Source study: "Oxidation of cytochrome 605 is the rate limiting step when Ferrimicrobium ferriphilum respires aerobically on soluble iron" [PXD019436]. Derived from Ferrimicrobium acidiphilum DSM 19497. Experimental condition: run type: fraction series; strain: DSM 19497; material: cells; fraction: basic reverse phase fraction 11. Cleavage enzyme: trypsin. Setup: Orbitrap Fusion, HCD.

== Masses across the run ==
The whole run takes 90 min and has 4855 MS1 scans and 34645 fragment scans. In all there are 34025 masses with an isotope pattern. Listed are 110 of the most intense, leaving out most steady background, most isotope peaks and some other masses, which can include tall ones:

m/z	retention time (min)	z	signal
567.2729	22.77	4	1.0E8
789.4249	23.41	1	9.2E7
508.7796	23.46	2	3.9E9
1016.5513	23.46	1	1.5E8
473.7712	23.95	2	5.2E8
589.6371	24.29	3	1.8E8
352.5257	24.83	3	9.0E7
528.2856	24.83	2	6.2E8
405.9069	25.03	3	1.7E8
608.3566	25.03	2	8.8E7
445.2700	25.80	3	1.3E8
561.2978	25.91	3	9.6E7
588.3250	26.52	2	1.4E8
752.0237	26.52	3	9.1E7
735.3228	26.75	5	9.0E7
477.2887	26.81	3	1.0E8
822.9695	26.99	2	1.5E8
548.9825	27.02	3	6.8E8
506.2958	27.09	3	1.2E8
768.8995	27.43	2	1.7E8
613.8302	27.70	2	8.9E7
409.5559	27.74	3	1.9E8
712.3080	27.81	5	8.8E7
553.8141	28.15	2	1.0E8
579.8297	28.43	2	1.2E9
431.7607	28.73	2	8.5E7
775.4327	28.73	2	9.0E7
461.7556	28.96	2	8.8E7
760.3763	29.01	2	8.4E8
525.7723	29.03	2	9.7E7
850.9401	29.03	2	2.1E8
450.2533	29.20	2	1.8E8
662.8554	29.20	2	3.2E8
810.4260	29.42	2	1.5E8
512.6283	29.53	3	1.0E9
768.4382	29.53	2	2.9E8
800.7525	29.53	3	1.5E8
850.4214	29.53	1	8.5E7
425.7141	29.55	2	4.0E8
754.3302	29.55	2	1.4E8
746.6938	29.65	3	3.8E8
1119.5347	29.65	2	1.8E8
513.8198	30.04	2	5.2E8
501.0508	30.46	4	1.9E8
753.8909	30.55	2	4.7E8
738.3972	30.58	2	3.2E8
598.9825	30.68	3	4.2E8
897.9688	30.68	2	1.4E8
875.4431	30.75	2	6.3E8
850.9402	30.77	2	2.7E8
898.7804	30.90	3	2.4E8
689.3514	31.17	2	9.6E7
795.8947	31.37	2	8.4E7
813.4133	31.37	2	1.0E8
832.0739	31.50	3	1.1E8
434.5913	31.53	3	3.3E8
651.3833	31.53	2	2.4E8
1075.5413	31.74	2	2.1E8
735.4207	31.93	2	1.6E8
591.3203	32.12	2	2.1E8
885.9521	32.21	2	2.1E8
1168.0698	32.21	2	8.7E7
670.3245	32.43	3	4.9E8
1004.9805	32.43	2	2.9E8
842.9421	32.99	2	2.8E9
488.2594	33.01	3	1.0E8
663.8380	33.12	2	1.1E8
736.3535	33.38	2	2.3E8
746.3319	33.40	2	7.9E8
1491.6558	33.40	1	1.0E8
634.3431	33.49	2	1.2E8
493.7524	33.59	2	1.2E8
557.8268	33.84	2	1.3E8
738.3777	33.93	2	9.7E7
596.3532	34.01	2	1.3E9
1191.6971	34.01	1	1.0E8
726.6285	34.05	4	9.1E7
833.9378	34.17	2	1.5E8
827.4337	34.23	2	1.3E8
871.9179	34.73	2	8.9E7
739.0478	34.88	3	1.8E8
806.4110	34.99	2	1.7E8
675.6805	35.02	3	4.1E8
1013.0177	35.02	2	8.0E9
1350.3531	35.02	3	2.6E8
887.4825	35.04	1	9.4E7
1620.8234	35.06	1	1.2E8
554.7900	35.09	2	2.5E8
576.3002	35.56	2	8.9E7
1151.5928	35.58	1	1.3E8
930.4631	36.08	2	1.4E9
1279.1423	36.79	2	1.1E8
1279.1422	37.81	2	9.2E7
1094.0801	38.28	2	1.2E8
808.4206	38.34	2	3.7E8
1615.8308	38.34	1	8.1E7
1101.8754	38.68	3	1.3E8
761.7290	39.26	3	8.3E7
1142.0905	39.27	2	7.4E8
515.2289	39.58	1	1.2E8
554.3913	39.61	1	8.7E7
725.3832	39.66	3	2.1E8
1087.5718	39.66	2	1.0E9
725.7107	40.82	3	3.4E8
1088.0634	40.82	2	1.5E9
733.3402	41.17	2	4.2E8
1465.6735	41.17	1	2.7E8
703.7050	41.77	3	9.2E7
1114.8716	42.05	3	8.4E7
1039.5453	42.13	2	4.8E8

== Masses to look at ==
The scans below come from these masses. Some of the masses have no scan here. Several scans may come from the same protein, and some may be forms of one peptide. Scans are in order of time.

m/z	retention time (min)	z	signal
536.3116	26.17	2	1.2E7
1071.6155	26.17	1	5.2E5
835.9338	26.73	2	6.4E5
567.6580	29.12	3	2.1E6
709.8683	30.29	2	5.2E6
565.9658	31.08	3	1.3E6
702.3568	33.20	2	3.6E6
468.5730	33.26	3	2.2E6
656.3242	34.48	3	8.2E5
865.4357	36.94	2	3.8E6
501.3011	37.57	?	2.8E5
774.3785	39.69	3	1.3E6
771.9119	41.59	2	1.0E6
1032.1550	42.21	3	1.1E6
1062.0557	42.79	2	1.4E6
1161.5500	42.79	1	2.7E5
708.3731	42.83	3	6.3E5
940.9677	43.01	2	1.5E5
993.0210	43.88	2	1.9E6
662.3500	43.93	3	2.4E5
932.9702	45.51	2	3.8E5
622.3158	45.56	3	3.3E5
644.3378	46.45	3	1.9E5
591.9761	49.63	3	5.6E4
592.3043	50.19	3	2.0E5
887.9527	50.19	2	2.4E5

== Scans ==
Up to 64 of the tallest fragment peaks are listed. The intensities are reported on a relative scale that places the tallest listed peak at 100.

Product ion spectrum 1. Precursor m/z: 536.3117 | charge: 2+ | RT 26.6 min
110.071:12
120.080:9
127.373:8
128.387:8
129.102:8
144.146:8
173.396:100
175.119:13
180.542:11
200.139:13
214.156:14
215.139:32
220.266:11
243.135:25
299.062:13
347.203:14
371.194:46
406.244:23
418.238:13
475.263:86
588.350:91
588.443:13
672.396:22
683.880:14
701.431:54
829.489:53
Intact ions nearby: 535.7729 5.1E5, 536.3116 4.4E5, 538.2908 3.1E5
Labelled peaks: {"y1 +R": 175.119, "y3 +AT": 347.203, "y4 +A": 418.238, "y5 +G": 475.263, "y6 +L": 588.350, "y7 +I": 701.431, "y8 +Q": 829.489, "b2 +LE": 243.135, "b3 +Q": 371.194, "y8-H2O++": 406.244, "a2": 215.139}
Top candidate: LEQILGAATR, 99%
From: HTH-type transcriptional regulator BetI (betI2, A0A0D8FQ59)

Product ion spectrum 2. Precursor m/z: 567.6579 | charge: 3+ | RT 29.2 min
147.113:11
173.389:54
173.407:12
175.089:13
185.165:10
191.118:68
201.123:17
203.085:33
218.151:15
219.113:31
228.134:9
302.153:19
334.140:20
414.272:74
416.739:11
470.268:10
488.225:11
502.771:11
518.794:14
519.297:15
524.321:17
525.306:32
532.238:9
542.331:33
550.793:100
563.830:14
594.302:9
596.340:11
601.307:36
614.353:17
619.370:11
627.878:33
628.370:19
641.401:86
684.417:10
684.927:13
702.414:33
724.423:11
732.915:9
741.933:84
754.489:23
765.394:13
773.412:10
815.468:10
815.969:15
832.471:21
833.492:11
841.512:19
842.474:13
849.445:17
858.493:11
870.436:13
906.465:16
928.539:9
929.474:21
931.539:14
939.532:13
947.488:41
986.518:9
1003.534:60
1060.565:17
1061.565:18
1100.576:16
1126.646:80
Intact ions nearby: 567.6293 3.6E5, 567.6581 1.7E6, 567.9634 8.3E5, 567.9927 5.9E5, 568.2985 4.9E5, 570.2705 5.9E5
Labelled peaks: {"y1 +K": 147.113, "y2 +A": 218.151, "y4 +PV": 414.272, "y5 +Q": 542.331, "y6 +V": 641.401, "y7 +L": 754.489, "y8 +S": 841.512, "y9 +S": 928.539, "y11 +PT": 1126.646, "y11++": 563.830, "y12++ +K": 627.878, "y13++ +I": 684.417, "y14++ +D": 741.933, "y15++ +F": 815.468, "b2 +AF": 219.113, "b3 +D": 334.140, "b7": 773.412, "b9 +SS": 947.488, "b10 +L": 1060.565, "y2-NH3": 201.123, "y5-NH3": 525.306, "y12-NH3++": 619.370, "y14-H2O++": 732.915, "b9-H2O": 929.474, "a2": 191.118, "internal VQ": 228.134, "y15++ isotope": 815.969, "b10 isotope": 1061.565}
Top candidate: AFDIKPTSSLVQPVAK, 99%
From: HicB-like antitoxin of toxin-antitoxin system domain-containing protein (FEAC_13930, A0A0D8FUV5)

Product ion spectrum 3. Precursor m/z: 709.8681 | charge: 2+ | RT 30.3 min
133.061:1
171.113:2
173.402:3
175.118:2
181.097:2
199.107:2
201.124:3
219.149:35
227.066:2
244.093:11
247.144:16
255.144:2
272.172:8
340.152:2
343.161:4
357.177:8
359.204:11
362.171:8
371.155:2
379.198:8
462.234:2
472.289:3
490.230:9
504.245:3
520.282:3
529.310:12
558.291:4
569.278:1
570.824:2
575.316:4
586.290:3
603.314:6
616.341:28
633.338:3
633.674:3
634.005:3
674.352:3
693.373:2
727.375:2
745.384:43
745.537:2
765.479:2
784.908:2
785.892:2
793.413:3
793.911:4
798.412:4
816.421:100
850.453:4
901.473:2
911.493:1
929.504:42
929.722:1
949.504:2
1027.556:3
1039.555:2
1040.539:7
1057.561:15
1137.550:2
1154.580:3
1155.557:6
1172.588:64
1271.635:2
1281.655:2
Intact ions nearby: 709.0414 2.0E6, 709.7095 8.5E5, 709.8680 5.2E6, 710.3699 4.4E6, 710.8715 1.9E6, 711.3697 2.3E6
Labelled peaks: {"y1 +R": 175.118, "y2 +P": 272.172, "y3 +S": 359.204, "y4 +L": 472.289, "y5 +G": 529.310, "y6 +S": 616.341, "y7 +E": 745.384, "y8 +A": 816.421, "y9 +L": 929.504, "y10 +Q": 1057.561, "y11 +D": 1172.588, "b2 +FV": 247.144, "b3 +D": 362.171, "b4 +Q": 490.230, "b5 +L": 603.314, "b6 +A": 674.352, "y2-NH3": 255.144, "y7-H2O": 727.375, "y8-H2O": 798.412, "y9-H2O": 911.493, "y10-H2O": 1039.555, "y10-NH3": 1040.539, "y10-H2O++": 520.282, "y11-H2O": 1154.580, "y11-NH3": 1155.557, "b5-NH3": 586.290, "a2": 219.149, "a4": 462.234, "a5": 575.316, "internal GL": 171.113, "internal LS": 201.124, "internal DQ": 244.093, "internal VDQ": 343.161, "internal DQL": 357.177}
Top candidate: FVDQLAESGLSPR, 99%
From: Putative prophage phiRv2 integrase (FEAC_14020, A0A0D8FUE7)

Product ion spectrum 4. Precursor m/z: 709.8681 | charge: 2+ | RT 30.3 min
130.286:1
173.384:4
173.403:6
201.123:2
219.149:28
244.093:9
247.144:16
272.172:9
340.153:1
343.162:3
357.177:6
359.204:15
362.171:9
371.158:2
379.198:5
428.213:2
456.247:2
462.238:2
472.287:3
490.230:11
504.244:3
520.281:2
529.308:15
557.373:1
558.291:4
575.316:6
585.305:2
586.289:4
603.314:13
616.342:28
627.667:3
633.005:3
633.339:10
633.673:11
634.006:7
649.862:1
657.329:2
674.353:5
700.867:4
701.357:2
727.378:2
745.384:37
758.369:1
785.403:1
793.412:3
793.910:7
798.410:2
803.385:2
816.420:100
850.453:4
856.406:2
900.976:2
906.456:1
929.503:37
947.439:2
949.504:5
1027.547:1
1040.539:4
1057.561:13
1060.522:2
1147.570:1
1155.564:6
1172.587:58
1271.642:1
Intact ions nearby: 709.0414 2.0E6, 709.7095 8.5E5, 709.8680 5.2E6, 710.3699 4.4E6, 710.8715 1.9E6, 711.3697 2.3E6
Same precursor as scan 3 and at about the same time. Shared peaks include scan 3's y4, y5, y6, y7, y8, y9, y10 and y11.
Labelled peaks: {"y2 +PR": 272.172, "y3 +S": 359.204, "y4 +L": 472.287, "y5 +G": 529.308, "y6 +S": 616.342, "y7 +E": 745.384, "y8 +A": 816.420, "y9 +L": 929.503, "y10 +Q": 1057.561, "y11 +D": 1172.587, "b2 +FV": 247.144, "b3 +D": 362.171, "b4 +Q": 490.230, "b5 +L": 603.314, "b6 +A": 674.353, "b7 +E": 803.385, "b9 +SG": 947.439, "b10 +L": 1060.522, "b11 +S": 1147.570, "y7-H2O": 727.378, "y8-H2O": 798.410, "y9-H2O++": 456.247, "y10-NH3": 1040.539, "y10-H2O++": 520.281, "y11-NH3": 1155.564, "b5-H2O": 585.305, "b5-NH3": 586.289, "b6-NH3": 657.329, "a2": 219.149, "a4": 462.238, "a5": 575.316, "precursor-H2O++": 700.867, "precursor-NH3++": 701.357, "internal LS": 201.123, "internal DQ": 244.093, "internal VDQ": 343.162, "internal DQL": 357.177, "internal DQLA": 428.213}
Top candidate: FVDQLAESGLSPR, 99%
From: Putative prophage phiRv2 integrase (FEAC_14020, A0A0D8FUE7)

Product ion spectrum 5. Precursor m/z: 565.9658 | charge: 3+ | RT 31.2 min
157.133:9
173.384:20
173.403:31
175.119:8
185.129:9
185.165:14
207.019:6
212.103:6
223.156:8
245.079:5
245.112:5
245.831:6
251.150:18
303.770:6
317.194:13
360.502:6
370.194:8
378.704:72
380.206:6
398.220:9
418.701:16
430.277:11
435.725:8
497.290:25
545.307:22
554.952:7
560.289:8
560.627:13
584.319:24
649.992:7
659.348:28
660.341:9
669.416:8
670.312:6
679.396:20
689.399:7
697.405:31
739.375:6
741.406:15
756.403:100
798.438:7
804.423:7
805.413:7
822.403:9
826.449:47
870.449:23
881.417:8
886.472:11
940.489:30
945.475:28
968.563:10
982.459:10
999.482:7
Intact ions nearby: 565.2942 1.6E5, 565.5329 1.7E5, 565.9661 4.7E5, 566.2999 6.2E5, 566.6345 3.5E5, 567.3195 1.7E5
Labelled peaks: {"y1 +R": 175.119, "y3 +AA": 317.194, "y4 +L": 430.277, "y5 +D": 545.307, "y6 +N": 659.348, "y7 +P": 756.403, "y7++": 378.704, "y8 +N": 870.449, "y8++": 435.725, "y9 +E": 999.482, "b2 +HL": 251.150, "b3 +F": 398.220, "b4 +V": 497.290, "b5 +S": 584.319, "b6 +L": 697.405, "b7 +E": 826.449, "b8 +N": 940.489, "y7-NH3": 739.375, "y7-NH3++": 370.194, "y9-NH3": 982.459, "b3-H2O": 380.206, "b6-H2O": 679.396, "a2": 223.156, "precursor-NH3+++": 560.289, "internal LA-CO": 157.133, "internal LA": 185.129, "internal NP": 212.103, "precursor-NH3+++ isotope": 560.627}
Top candidate: HLFVSLENPNDLAAR, 99%
From: 1,3-propanediol dehydrogenase (dhaT, A0A0D8FV32)

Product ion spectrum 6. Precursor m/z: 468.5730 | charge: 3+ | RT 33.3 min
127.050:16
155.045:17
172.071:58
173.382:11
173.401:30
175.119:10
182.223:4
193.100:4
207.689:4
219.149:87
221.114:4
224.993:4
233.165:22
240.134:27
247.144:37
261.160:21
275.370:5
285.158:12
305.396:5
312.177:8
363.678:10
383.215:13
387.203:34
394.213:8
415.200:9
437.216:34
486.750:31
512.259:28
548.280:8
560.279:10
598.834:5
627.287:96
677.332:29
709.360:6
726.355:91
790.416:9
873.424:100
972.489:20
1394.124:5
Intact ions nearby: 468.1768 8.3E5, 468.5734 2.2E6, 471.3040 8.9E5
Labelled peaks: {"y1 +R": 175.119, "y2 +H": 312.177, "y3 +A": 383.215, "y4 +E": 512.259, "y5 +D": 627.287, "y6 +V": 726.355, "y6++": 363.678, "y7 +F": 873.424, "y7++": 437.216, "y8 +V": 972.489, "y8++": 486.750, "y9++ +F": 560.279, "b2 +GN": 172.071, "b3 +L": 285.158, "b2-NH3": 155.045, "b4-NH3": 415.200, "internal FV-CO": 219.149, "internal LF-CO": 233.165, "internal FV": 247.144, "internal LF": 261.160, "internal FVF": 394.213}
Top candidate: GNLFVFVDEAHR, 99%
From: Type I restriction enzyme endonuclease subunit (hsdR, A0A0D8FU28)

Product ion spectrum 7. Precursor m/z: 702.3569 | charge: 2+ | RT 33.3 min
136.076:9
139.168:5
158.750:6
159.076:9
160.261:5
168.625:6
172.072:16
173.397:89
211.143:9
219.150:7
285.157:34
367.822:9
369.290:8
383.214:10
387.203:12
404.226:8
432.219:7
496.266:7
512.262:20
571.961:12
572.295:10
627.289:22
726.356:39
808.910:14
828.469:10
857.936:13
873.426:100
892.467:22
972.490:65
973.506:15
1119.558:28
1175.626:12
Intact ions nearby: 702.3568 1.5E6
Same neutral mass as scan 6, in a different charge state and at about the same time. The peaks in common include that scan's b2, b3, y3, y4, y5, y6, y7 and y8.
Labelled peaks: {"y3 +AHR": 383.214, "y4 +E": 512.262, "y5 +D": 627.289, "y6 +V": 726.356, "y7 +F": 873.426, "y8 +V": 972.490, "y9 +F": 1119.558, "b2 +GN": 172.072, "b3 +L": 285.157, "b4 +F": 432.219, "b8": 892.467}
Top candidate: GNLFVFVDEAHR, 99%
From: Type I restriction enzyme endonuclease subunit (hsdR, A0A0D8FU28)

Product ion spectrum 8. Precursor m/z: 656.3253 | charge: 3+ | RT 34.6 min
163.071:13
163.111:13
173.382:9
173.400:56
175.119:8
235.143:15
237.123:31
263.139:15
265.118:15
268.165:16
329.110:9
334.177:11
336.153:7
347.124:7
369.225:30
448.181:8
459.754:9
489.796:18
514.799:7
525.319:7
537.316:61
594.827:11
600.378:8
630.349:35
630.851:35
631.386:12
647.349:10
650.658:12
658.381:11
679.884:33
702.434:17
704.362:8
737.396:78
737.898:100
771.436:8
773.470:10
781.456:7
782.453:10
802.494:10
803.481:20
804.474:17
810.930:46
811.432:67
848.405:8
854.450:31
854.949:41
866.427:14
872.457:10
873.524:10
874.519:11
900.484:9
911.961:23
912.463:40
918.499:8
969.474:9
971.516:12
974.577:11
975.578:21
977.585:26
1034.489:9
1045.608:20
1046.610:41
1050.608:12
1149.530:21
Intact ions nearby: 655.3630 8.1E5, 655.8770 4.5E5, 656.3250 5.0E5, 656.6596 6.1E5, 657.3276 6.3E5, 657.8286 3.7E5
Labelled peaks: {"y1 +R": 175.119, "y9++": 537.316, "y10++ +D": 594.827, "y11++ +A": 630.349, "y12++ +V": 679.884, "y13++ +D": 737.396, "y14++ +F": 810.930, "y15++ +S": 854.450, "y16++ +D": 911.961, "b4": 347.124, "b4-H2O": 329.110, "precursor-NH3+++": 650.658, "internal YLG": 334.177, "y11++ isotope": 630.851, "y13++ isotope": 737.898, "y14++ isotope": 811.432, "y15++ isotope": 854.949, "y16++ isotope": 912.463}
Top candidate: GSDSFDVADIRPYLGQAR, 99%
From: DNA-directed DNA polymerase (FEAC_14310, A0A0D8FV29)

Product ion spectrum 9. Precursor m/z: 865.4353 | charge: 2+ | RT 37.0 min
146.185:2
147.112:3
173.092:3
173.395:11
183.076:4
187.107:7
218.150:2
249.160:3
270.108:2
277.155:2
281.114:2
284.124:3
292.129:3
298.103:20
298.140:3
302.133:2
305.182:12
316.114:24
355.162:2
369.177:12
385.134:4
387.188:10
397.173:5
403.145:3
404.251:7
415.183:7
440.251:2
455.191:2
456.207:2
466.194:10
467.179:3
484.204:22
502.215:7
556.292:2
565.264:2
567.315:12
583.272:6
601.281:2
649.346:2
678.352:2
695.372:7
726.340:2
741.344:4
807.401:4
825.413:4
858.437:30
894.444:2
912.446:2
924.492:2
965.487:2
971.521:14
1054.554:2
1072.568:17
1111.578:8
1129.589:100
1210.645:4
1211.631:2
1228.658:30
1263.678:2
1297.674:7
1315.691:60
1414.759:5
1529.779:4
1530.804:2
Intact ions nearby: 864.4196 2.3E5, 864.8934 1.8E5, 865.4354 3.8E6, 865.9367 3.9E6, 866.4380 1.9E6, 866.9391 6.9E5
Labelled peaks: {"y1 +K": 147.112, "y2 +A": 218.150, "y3 +S": 305.182, "y4 +V": 404.251, "y5 +Y": 567.315, "y6 +Q": 695.372, "y7 +Y": 858.437, "y8 +I": 971.521, "y9 +T": 1072.568, "y10 +G": 1129.589, "y11 +V": 1228.658, "y12 +S": 1315.691, "y13 +V": 1414.759, "y14 +D": 1529.779, "b3 +EAD": 316.114, "b4 +V": 415.183, "b5 +S": 502.215, "b6 +V": 601.281, "y6-NH3": 678.352, "y9-H2O": 1054.554, "y10-H2O": 1111.578, "y10-H2O++": 556.292, "y11-H2O": 1210.645, "y11-NH3": 1211.631, "y12-H2O": 1297.674, "y12-H2O++": 649.346, "b2-H2O": 183.076, "b3-H2O": 298.103, "b4-H2O": 397.173, "b5-H2O": 484.204, "b6-H2O": 583.272, "b8-H2O": 741.344, "a2": 173.092, "a4": 387.188, "internal VS": 187.107, "internal IY-CO": 249.160, "internal IY": 277.155, "internal DVS-H2O": 284.124, "internal YQ": 292.129, "internal DVS": 302.133, "internal YQY": 455.191}
Top candidate: EADVSVGTIYQYVSAK, 99%
From: HTH-type transcriptional regulator BetI (betI2, A0A0D8FQ59)

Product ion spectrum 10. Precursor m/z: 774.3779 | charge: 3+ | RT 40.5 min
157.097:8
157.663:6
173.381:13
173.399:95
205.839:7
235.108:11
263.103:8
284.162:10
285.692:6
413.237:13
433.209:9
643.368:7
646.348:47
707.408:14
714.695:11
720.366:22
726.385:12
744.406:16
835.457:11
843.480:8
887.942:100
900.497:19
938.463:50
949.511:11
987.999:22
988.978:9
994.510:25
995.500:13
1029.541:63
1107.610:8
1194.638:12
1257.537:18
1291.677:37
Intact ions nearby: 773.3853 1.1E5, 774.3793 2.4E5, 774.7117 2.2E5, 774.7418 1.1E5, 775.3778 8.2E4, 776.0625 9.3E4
Labelled peaks: {"y7": 707.408, "y9 +GA": 835.457, "b2 +DF": 263.103, "b4 +AV": 433.209, "b12": 1257.537, "a2": 235.108}
Top candidate: DFAVLDHGETDGLN(+0.98)GAFSVLGGK picked at isotope +1, 35%; DFAVLDHGETDGLNGAFSVLGGK picked at isotope +2, 20%
The extra dalton could be deamidation or an isotope peak.
From: Anaerobic glycerol-3-phosphate dehydrogenase subunit A (glpA, A0A0D8FT75), if the peptide is right

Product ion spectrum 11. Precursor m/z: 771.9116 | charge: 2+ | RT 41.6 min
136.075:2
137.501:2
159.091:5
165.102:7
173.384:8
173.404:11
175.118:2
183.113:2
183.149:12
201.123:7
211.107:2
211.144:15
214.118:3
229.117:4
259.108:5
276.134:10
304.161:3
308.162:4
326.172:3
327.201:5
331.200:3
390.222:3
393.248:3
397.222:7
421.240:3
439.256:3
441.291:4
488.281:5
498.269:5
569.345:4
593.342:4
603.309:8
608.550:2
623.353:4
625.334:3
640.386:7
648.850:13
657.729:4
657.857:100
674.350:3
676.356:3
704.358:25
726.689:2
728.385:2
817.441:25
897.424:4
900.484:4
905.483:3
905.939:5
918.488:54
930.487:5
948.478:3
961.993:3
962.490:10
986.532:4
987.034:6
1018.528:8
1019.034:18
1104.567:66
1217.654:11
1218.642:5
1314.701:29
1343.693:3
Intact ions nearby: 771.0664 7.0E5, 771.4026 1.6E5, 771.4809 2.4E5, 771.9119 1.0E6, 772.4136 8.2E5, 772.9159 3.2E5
Labelled peaks: {"y1 +R": 175.118, "y2 +E": 304.161, "y4 +AI": 488.281, "y5 +D": 603.309, "y6 +T": 704.358, "y7 +L": 817.441, "y8 +T": 918.488, "y9 +W": 1104.567, "y10 +L": 1217.654, "y11 +P": 1314.701, "y11++": 657.857, "b2 +EV": 229.117, "b3 +P": 326.172, "b4 +L": 439.256, "b5 +W": 625.334, "y8-H2O": 900.484, "y11-H2O++": 648.850, "b2-H2O": 211.107, "b3-H2O": 308.162, "b4-H2O": 421.240, "a2": 201.123, "internal PL-CO": 183.149, "internal PL": 211.144, "internal PLW": 397.222, "internal PLWT": 498.269, "Imm-W": 159.091}
Top candidate: EVPLWTLTDAIER, 99%
From: DNA-directed DNA polymerase (FEAC_14310, A0A0D8FV29)

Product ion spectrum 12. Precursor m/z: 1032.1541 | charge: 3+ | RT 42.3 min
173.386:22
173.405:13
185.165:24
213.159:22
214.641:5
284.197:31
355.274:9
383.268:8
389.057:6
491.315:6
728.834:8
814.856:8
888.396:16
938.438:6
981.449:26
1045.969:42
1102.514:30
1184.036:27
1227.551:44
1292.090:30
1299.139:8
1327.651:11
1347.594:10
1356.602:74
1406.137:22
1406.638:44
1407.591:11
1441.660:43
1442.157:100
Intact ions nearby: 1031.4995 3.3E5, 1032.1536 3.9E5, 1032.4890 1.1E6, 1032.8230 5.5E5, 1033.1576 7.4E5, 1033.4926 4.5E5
Labelled peaks: {"y11++": 728.834, "y13++ +GD": 814.856, "y14++ +F": 888.396, "y16++ +SV": 981.449, "y17++ +E": 1045.969, "y18++ +L": 1102.514, "y19++ +Y": 1184.036, "y20++ +S": 1227.551, "y21++ +E": 1292.090, "y22++ +E": 1356.602, "y23++ +V": 1406.137, "y24++ +A": 1441.660, "b2 +VI": 213.159, "b3 +A": 284.197, "b4 +V": 383.268, "y22-H2O++": 1347.594, "a2": 185.165, "a4": 355.274, "y23++ isotope": 1406.638, "y24++ isotope": 1442.157}
Top candidate: VIAVEESYLESVFGDEYRDYC(+57.02)AQVPR, 90%
From: Isoprenylcysteine carboxyl methyltransferase (ICMT) family protein (FEAC_13470, A0A0D8FU98)

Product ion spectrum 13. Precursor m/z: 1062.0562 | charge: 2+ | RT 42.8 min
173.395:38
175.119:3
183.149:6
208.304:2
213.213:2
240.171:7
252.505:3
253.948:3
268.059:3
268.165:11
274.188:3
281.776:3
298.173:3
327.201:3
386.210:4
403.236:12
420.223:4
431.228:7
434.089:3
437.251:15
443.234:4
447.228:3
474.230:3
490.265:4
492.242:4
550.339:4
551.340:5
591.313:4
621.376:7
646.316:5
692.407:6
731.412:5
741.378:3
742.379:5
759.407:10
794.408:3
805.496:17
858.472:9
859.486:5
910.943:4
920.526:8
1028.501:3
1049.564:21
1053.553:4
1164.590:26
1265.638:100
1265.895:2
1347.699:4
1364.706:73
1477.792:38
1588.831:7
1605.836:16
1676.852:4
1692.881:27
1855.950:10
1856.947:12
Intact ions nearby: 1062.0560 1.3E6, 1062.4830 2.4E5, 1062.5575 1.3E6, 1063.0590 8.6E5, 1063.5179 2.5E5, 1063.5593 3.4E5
Labelled peaks: {"y1 +R": 175.119, "y2 +V": 274.188, "y3 +Y": 437.251, "y4 +I": 550.339, "y5 +A": 621.376, "y6 +A": 692.407, "y7 +L": 805.496, "y8 +D": 920.526, "y9 +E": 1049.564, "y10 +D": 1164.590, "y11 +T": 1265.638, "y12 +V": 1364.706, "y13 +L": 1477.792, "y14 +Q": 1605.836, "y15 +S": 1692.881, "y16 +Y": 1855.950, "b3 +GPI": 268.165, "b4 +Y": 431.228, "b6 +SQ": 646.316, "b7 +L": 759.407, "b8 +V": 858.472, "y3-NH3": 420.223, "y12-NH3": 1347.699, "y14-NH3": 1588.831, "b7-NH3": 742.379, "a3": 240.171, "a4": 403.236, "a7": 731.412, "precursor-NH3++": 1053.553, "internal IYSQ": 492.242, "y16 isotope": 1856.947}
Top candidate: GPIYSQLVTDEDLAAIYVR, 99%
From: Peptidase M20 domain-containing protein 2 (abgB, A0A0D8FY09)

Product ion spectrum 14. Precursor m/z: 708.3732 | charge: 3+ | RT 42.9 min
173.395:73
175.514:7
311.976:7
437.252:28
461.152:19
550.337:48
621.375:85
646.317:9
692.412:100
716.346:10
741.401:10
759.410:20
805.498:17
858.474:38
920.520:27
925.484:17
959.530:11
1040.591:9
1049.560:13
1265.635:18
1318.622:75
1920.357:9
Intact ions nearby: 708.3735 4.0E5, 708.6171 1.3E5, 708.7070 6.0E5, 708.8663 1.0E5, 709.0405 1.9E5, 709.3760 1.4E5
The same neutral mass as scan 13, at another charge and at about the same time. Shared peaks include scan 13's y3, y4, y5, y6, y7, y8, y9 and y11.
Labelled peaks: {"y3 +YVR": 437.252, "y4 +I": 550.337, "y5 +A": 621.375, "y6 +A": 692.412, "y7 +L": 805.498, "y8 +D": 920.520, "y9 +E": 1049.560, "y11 +TD": 1265.635, "b6": 646.317, "b7 +L": 759.410, "b8 +V": 858.474, "b9 +T": 959.530, "b12 +DED": 1318.622, "b7-H2O": 741.401, "internal TDED": 461.152}
Top candidate: GPIYSQLVTDEDLAAIYVR, 99%
From: Peptidase M20 domain-containing protein 2 (abgB, A0A0D8FY09)

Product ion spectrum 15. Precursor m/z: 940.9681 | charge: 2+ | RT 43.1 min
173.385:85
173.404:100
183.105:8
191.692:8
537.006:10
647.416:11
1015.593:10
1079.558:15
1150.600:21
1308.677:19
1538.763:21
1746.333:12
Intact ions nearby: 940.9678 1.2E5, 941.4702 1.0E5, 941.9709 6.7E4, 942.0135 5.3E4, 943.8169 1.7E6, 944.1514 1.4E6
Labelled peaks: {"y9": 1079.558, "y10 +A": 1150.600, "y12 +SA": 1308.677, "y14 +TE": 1538.763}
Top candidate: DAGVTESAATTIDM(+15.99)LLTR, 60%
From: Putative prophage phiRv2 integrase (FEAC_14020, A0A0D8FUE7), if the peptide is right

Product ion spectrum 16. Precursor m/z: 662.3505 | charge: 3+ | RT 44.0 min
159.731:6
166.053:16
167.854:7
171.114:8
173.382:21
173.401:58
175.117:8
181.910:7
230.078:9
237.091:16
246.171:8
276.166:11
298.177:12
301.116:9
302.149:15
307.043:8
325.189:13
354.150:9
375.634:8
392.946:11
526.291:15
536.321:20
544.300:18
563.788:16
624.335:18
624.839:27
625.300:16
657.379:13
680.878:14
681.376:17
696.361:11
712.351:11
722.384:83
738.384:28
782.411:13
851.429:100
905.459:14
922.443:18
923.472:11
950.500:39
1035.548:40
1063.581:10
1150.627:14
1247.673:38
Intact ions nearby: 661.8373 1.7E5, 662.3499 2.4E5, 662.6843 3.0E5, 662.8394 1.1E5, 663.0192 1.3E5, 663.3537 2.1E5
Labelled peaks: {"y1 +R": 175.117, "y2 +T": 276.166, "y4 +FL": 536.321, "y6 +GE": 722.384, "y7 +E": 851.429, "y8 +V": 950.500, "y9 +L": 1063.581, "y10 +S": 1150.627, "y11 +P": 1247.673, "y11++": 624.335, "y12++ +I": 680.878, "b3 +GGD": 230.078, "b4 +A": 301.116, "b7 +PNI": 625.300, "b8 +I": 738.384, "b11 +PSL": 1035.548, "internal IPS": 298.177, "internal PNI": 325.189, "internal PSLVE": 526.291, "y12++ isotope": 681.376}
Top candidate: GGDAPNIIPSLVEGEFLTR, 99%
From: Peptidase M20 domain-containing protein 2 (abgB, A0A0D8FY09)

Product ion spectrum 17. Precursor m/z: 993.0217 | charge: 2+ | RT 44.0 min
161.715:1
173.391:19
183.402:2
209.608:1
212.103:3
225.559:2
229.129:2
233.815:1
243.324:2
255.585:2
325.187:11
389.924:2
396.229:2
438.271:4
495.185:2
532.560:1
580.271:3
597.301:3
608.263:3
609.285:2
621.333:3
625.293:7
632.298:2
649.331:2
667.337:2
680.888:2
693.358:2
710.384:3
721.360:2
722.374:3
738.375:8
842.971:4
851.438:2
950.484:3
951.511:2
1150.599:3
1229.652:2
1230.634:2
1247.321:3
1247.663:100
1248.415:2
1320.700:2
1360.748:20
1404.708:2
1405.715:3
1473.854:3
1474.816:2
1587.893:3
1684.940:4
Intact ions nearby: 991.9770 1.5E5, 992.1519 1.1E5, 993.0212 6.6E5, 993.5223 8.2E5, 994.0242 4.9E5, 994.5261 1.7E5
Same neutral mass as scan 16, at another charge and at about the same time. Shared peaks include that scan's b7, b8, y6, y7, y8, y11 and y12++.
Labelled peaks: {"y6": 722.374, "y7 +E": 851.438, "y8 +V": 950.484, "y10 +SL": 1150.599, "y11 +P": 1247.663, "y12 +I": 1360.748, "y12++": 680.888, "y13 +I": 1473.854, "y14 +N": 1587.893, "y15 +P": 1684.940, "y15++": 842.971, "b7": 625.293, "b8 +I": 738.375, "b14": 1320.700, "y11-H2O": 1229.652, "y11-NH3": 1230.634, "b6-NH3": 495.185, "b7-NH3": 608.263, "b8-NH3": 721.360, "a7": 597.301, "a8": 710.384, "internal PN": 212.103, "internal PNI": 325.187, "internal PNII": 438.271}
Top candidate: GGDAPNIIPSLVEGEFLTR, 99%
From: Peptidase M20 domain-containing protein 2 (abgB, A0A0D8FY09)

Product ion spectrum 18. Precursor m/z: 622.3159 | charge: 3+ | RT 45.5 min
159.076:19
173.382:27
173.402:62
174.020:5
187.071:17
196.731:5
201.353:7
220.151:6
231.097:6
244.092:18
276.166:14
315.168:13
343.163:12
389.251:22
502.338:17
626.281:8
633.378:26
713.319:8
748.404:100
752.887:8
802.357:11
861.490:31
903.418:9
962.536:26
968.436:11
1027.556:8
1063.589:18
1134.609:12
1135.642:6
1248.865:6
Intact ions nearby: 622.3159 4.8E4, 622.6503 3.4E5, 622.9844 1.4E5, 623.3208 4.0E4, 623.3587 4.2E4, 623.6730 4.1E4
Labelled peaks: {"y2 +TR": 276.166, "y3 +L": 389.251, "y4 +L": 502.338, "y5 +M": 633.378, "y6 +D": 748.404, "y7 +I": 861.490, "y8 +T": 962.536, "y9 +T": 1063.589, "y10 +A": 1134.609, "b2 +DA": 187.071, "b3 +G": 244.092, "b4 +V": 343.163, "b9": 802.357, "b10 +T": 903.418, "y14-H2O++": 752.887, "b8-H2O": 713.319, "a2": 159.076, "a4": 315.168, "internal TE": 231.097}
Top candidate: DAGVTESAATTIDMLLTR, 99%
From: Putative prophage phiRv2 integrase (FEAC_14020, A0A0D8FUE7)

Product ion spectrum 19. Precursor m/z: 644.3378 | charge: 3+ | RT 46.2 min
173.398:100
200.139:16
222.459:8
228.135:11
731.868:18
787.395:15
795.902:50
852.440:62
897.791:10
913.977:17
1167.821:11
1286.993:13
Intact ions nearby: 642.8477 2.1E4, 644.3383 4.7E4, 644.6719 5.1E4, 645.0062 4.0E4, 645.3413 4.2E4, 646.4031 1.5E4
Labelled peaks: {"y12++": 731.868, "y13++ +Q": 795.902, "y14++ +L": 852.440, "b2 +NL": 228.135, "y13-NH3++": 787.395, "a2": 200.139}
Top candidate: NLLQELAQ(+0.98)LEGEFNRR, 30%; NLLQELAQLEGEFN(+0.98)RR, 25%
Localization is not certain.
From: Cell wall synthesis protein Wag31 (divIVA, A0A0D8FTM7), if the peptide is right

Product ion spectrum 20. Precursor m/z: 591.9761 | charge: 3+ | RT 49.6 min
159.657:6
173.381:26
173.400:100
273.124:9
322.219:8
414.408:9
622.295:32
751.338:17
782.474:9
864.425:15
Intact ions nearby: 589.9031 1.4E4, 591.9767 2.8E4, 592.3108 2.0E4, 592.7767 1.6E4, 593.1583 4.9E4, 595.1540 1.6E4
Labelled peaks: {"y5": 622.295, "y6 +E": 751.338, "y7 +L": 864.425}
Top candidate: NLLQELAQLEGEFNR, 60%
From: Cell wall synthesis protein Wag31 (divIVA, A0A0D8FTM7), if the peptide is right

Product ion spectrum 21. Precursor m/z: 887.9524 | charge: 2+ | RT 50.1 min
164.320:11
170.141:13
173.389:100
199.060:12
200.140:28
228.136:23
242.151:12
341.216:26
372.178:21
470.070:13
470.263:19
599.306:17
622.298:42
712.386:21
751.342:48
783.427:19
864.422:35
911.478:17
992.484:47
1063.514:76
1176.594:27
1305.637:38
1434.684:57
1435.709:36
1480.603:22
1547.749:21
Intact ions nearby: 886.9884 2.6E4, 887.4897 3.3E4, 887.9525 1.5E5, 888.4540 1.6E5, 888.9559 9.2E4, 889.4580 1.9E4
Labelled peaks: {"y5": 622.298, "y6 +E": 751.342, "y7 +L": 864.422, "y8 +Q": 992.484, "y9 +A": 1063.514, "y10 +L": 1176.594, "y11 +E": 1305.637, "y12 +Q(+0.98)": 1434.684, "y13 +L": 1547.749, "b2 +NL": 228.136, "b3 +L": 341.216, "b4 +Q(+0.98)": 470.263, "b5 +E": 599.306, "b6 +L": 712.386, "b7 +A": 783.427, "b8 +Q": 911.478, "a2": 200.140, "internal QL": 242.151, "internal LQ(+0.98)E": 372.178}
Top candidate: NLLQ(+0.98)ELAQLEGEFNR, 99%
From: Cell wall synthesis protein Wag31 (divIVA, A0A0D8FTM7)

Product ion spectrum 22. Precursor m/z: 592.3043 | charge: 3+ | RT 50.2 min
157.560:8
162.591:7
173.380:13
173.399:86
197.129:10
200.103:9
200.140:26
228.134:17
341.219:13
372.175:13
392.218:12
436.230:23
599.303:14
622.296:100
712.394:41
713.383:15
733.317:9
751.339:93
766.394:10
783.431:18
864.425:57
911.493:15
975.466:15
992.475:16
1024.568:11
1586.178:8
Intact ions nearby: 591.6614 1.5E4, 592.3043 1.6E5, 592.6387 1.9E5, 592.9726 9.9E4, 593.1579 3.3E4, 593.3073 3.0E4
Same neutral mass as scan 21, in a different charge state and at about the same time. Recurring here: scan 21's b5, b6, b7, b8, y5, y6, y7 and y8.
Labelled peaks: {"y3 +FNR": 436.230, "y5 +GE": 622.296, "y6 +E": 751.339, "y7 +L": 864.425, "y8 +Q": 992.475, "b2 +NL": 228.134, "b3 +L": 341.219, "b5 +Q(+0.98)E": 599.303, "b6 +L": 712.394, "b7 +A": 783.431, "b8 +Q": 911.493, "b9 +L": 1024.568, "y6-H2O": 733.317, "y8-NH3": 975.466, "b7-NH3": 766.394, "a2": 200.140, "internal AQ": 200.103, "internal LQ(+0.98)E": 372.175}
Top candidate: NLLQ(+0.98)ELAQLEGEFNR, 95%
From: Cell wall synthesis protein Wag31 (divIVA, A0A0D8FTM7)

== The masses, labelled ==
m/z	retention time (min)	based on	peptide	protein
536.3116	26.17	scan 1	LEQILGAATR	betI2
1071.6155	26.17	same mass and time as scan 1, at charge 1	LEQILGAATR	betI2
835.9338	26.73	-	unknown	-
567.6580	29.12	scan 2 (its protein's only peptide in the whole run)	AFDIKPTSSLVQPVAK	HicB-like antitoxin of toxin-antitoxin system domain-containing protein (A0A0D8FUV5) (rests on one peptide)
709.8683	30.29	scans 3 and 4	FVDQLAESGLSPR	Putative prophage phiRv2 integrase (A0A0D8FUE7)
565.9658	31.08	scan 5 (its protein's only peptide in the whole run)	HLFVSLENPNDLAAR	dhaT (rests on one peptide)
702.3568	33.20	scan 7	GNLFVFVDEAHR	hsdR
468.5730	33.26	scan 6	GNLFVFVDEAHR	hsdR
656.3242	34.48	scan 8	GSDSFDVADIRPYLGQAR	DNA-directed DNA polymerase (A0A0D8FV29)
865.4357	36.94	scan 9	EADVSVGTIYQYVSAK	betI2
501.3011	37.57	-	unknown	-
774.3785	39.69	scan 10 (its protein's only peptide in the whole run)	DFAVLDHGETDGLN(+0.98)GAFSVLGGK picked at isotope +1 (only a guess)	glpA, if the peptide is right (rests on one peptide)
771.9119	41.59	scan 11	EVPLWTLTDAIER	DNA-directed DNA polymerase (A0A0D8FV29)
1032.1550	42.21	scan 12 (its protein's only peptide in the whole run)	VIAVEESYLESVFGDEYRDYC(+57.02)AQVPR	Isoprenylcysteine carboxyl methyltransferase (ICMT) family protein (A0A0D8FU98) (rests on one peptide)
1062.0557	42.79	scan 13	GPIYSQLVTDEDLAAIYVR	abgB
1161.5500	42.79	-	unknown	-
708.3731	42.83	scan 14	GPIYSQLVTDEDLAAIYVR	abgB
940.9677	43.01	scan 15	DAGVTESAATTIDM(+15.99)LLTR (uncertain)	Putative prophage phiRv2 integrase (A0A0D8FUE7), if the peptide is right
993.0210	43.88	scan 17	GGDAPNIIPSLVEGEFLTR	abgB
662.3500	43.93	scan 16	GGDAPNIIPSLVEGEFLTR	abgB
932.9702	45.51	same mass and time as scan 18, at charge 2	DAGVTESAATTIDMLLTR	Putative prophage phiRv2 integrase (A0A0D8FUE7)
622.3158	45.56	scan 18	DAGVTESAATTIDMLLTR	Putative prophage phiRv2 integrase (A0A0D8FUE7)
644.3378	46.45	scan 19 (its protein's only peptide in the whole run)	NLLQELAQ(+0.98)LEGEFNRR (only a guess)	divIVA, if the peptide is right (rests on one peptide)
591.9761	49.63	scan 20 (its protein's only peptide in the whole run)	NLLQELAQLEGEFNR (uncertain)	divIVA, if the peptide is right (rests on one peptide)
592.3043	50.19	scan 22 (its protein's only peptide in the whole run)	NLLQ(+0.98)ELAQLEGEFNR	divIVA (rests on one peptide)
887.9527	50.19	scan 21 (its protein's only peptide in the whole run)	NLLQ(+0.98)ELAQLEGEFNR	divIVA (rests on one peptide)

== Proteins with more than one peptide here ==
- Scans 1 and 9: 2 peptides of HTH-type transcriptional regulator BetI (betI2, A0A0D8FQ59). These scans cover residues 26-35 and 53-68 of its 234 residues.
- Scans 3, 4 and 18: 2 peptides of Putative prophage phiRv2 integrase (FEAC_14020, A0A0D8FUE7). These scans cover residues 57-74 and 118-130 of its 381 residues. Scan 15 may belong here too.
- Scans 8 and 11: 2 peptides of DNA-directed DNA polymerase (FEAC_14310, A0A0D8FV29). These scans cover residues 172-202 of its 321 residues.
- Scans 13, 14, 16 and 17: 2 peptides of Peptidase M20 domain-containing protein 2 (abgB, A0A0D8FY09). These scans cover residues 224-242 and 277-295 of its 388 residues.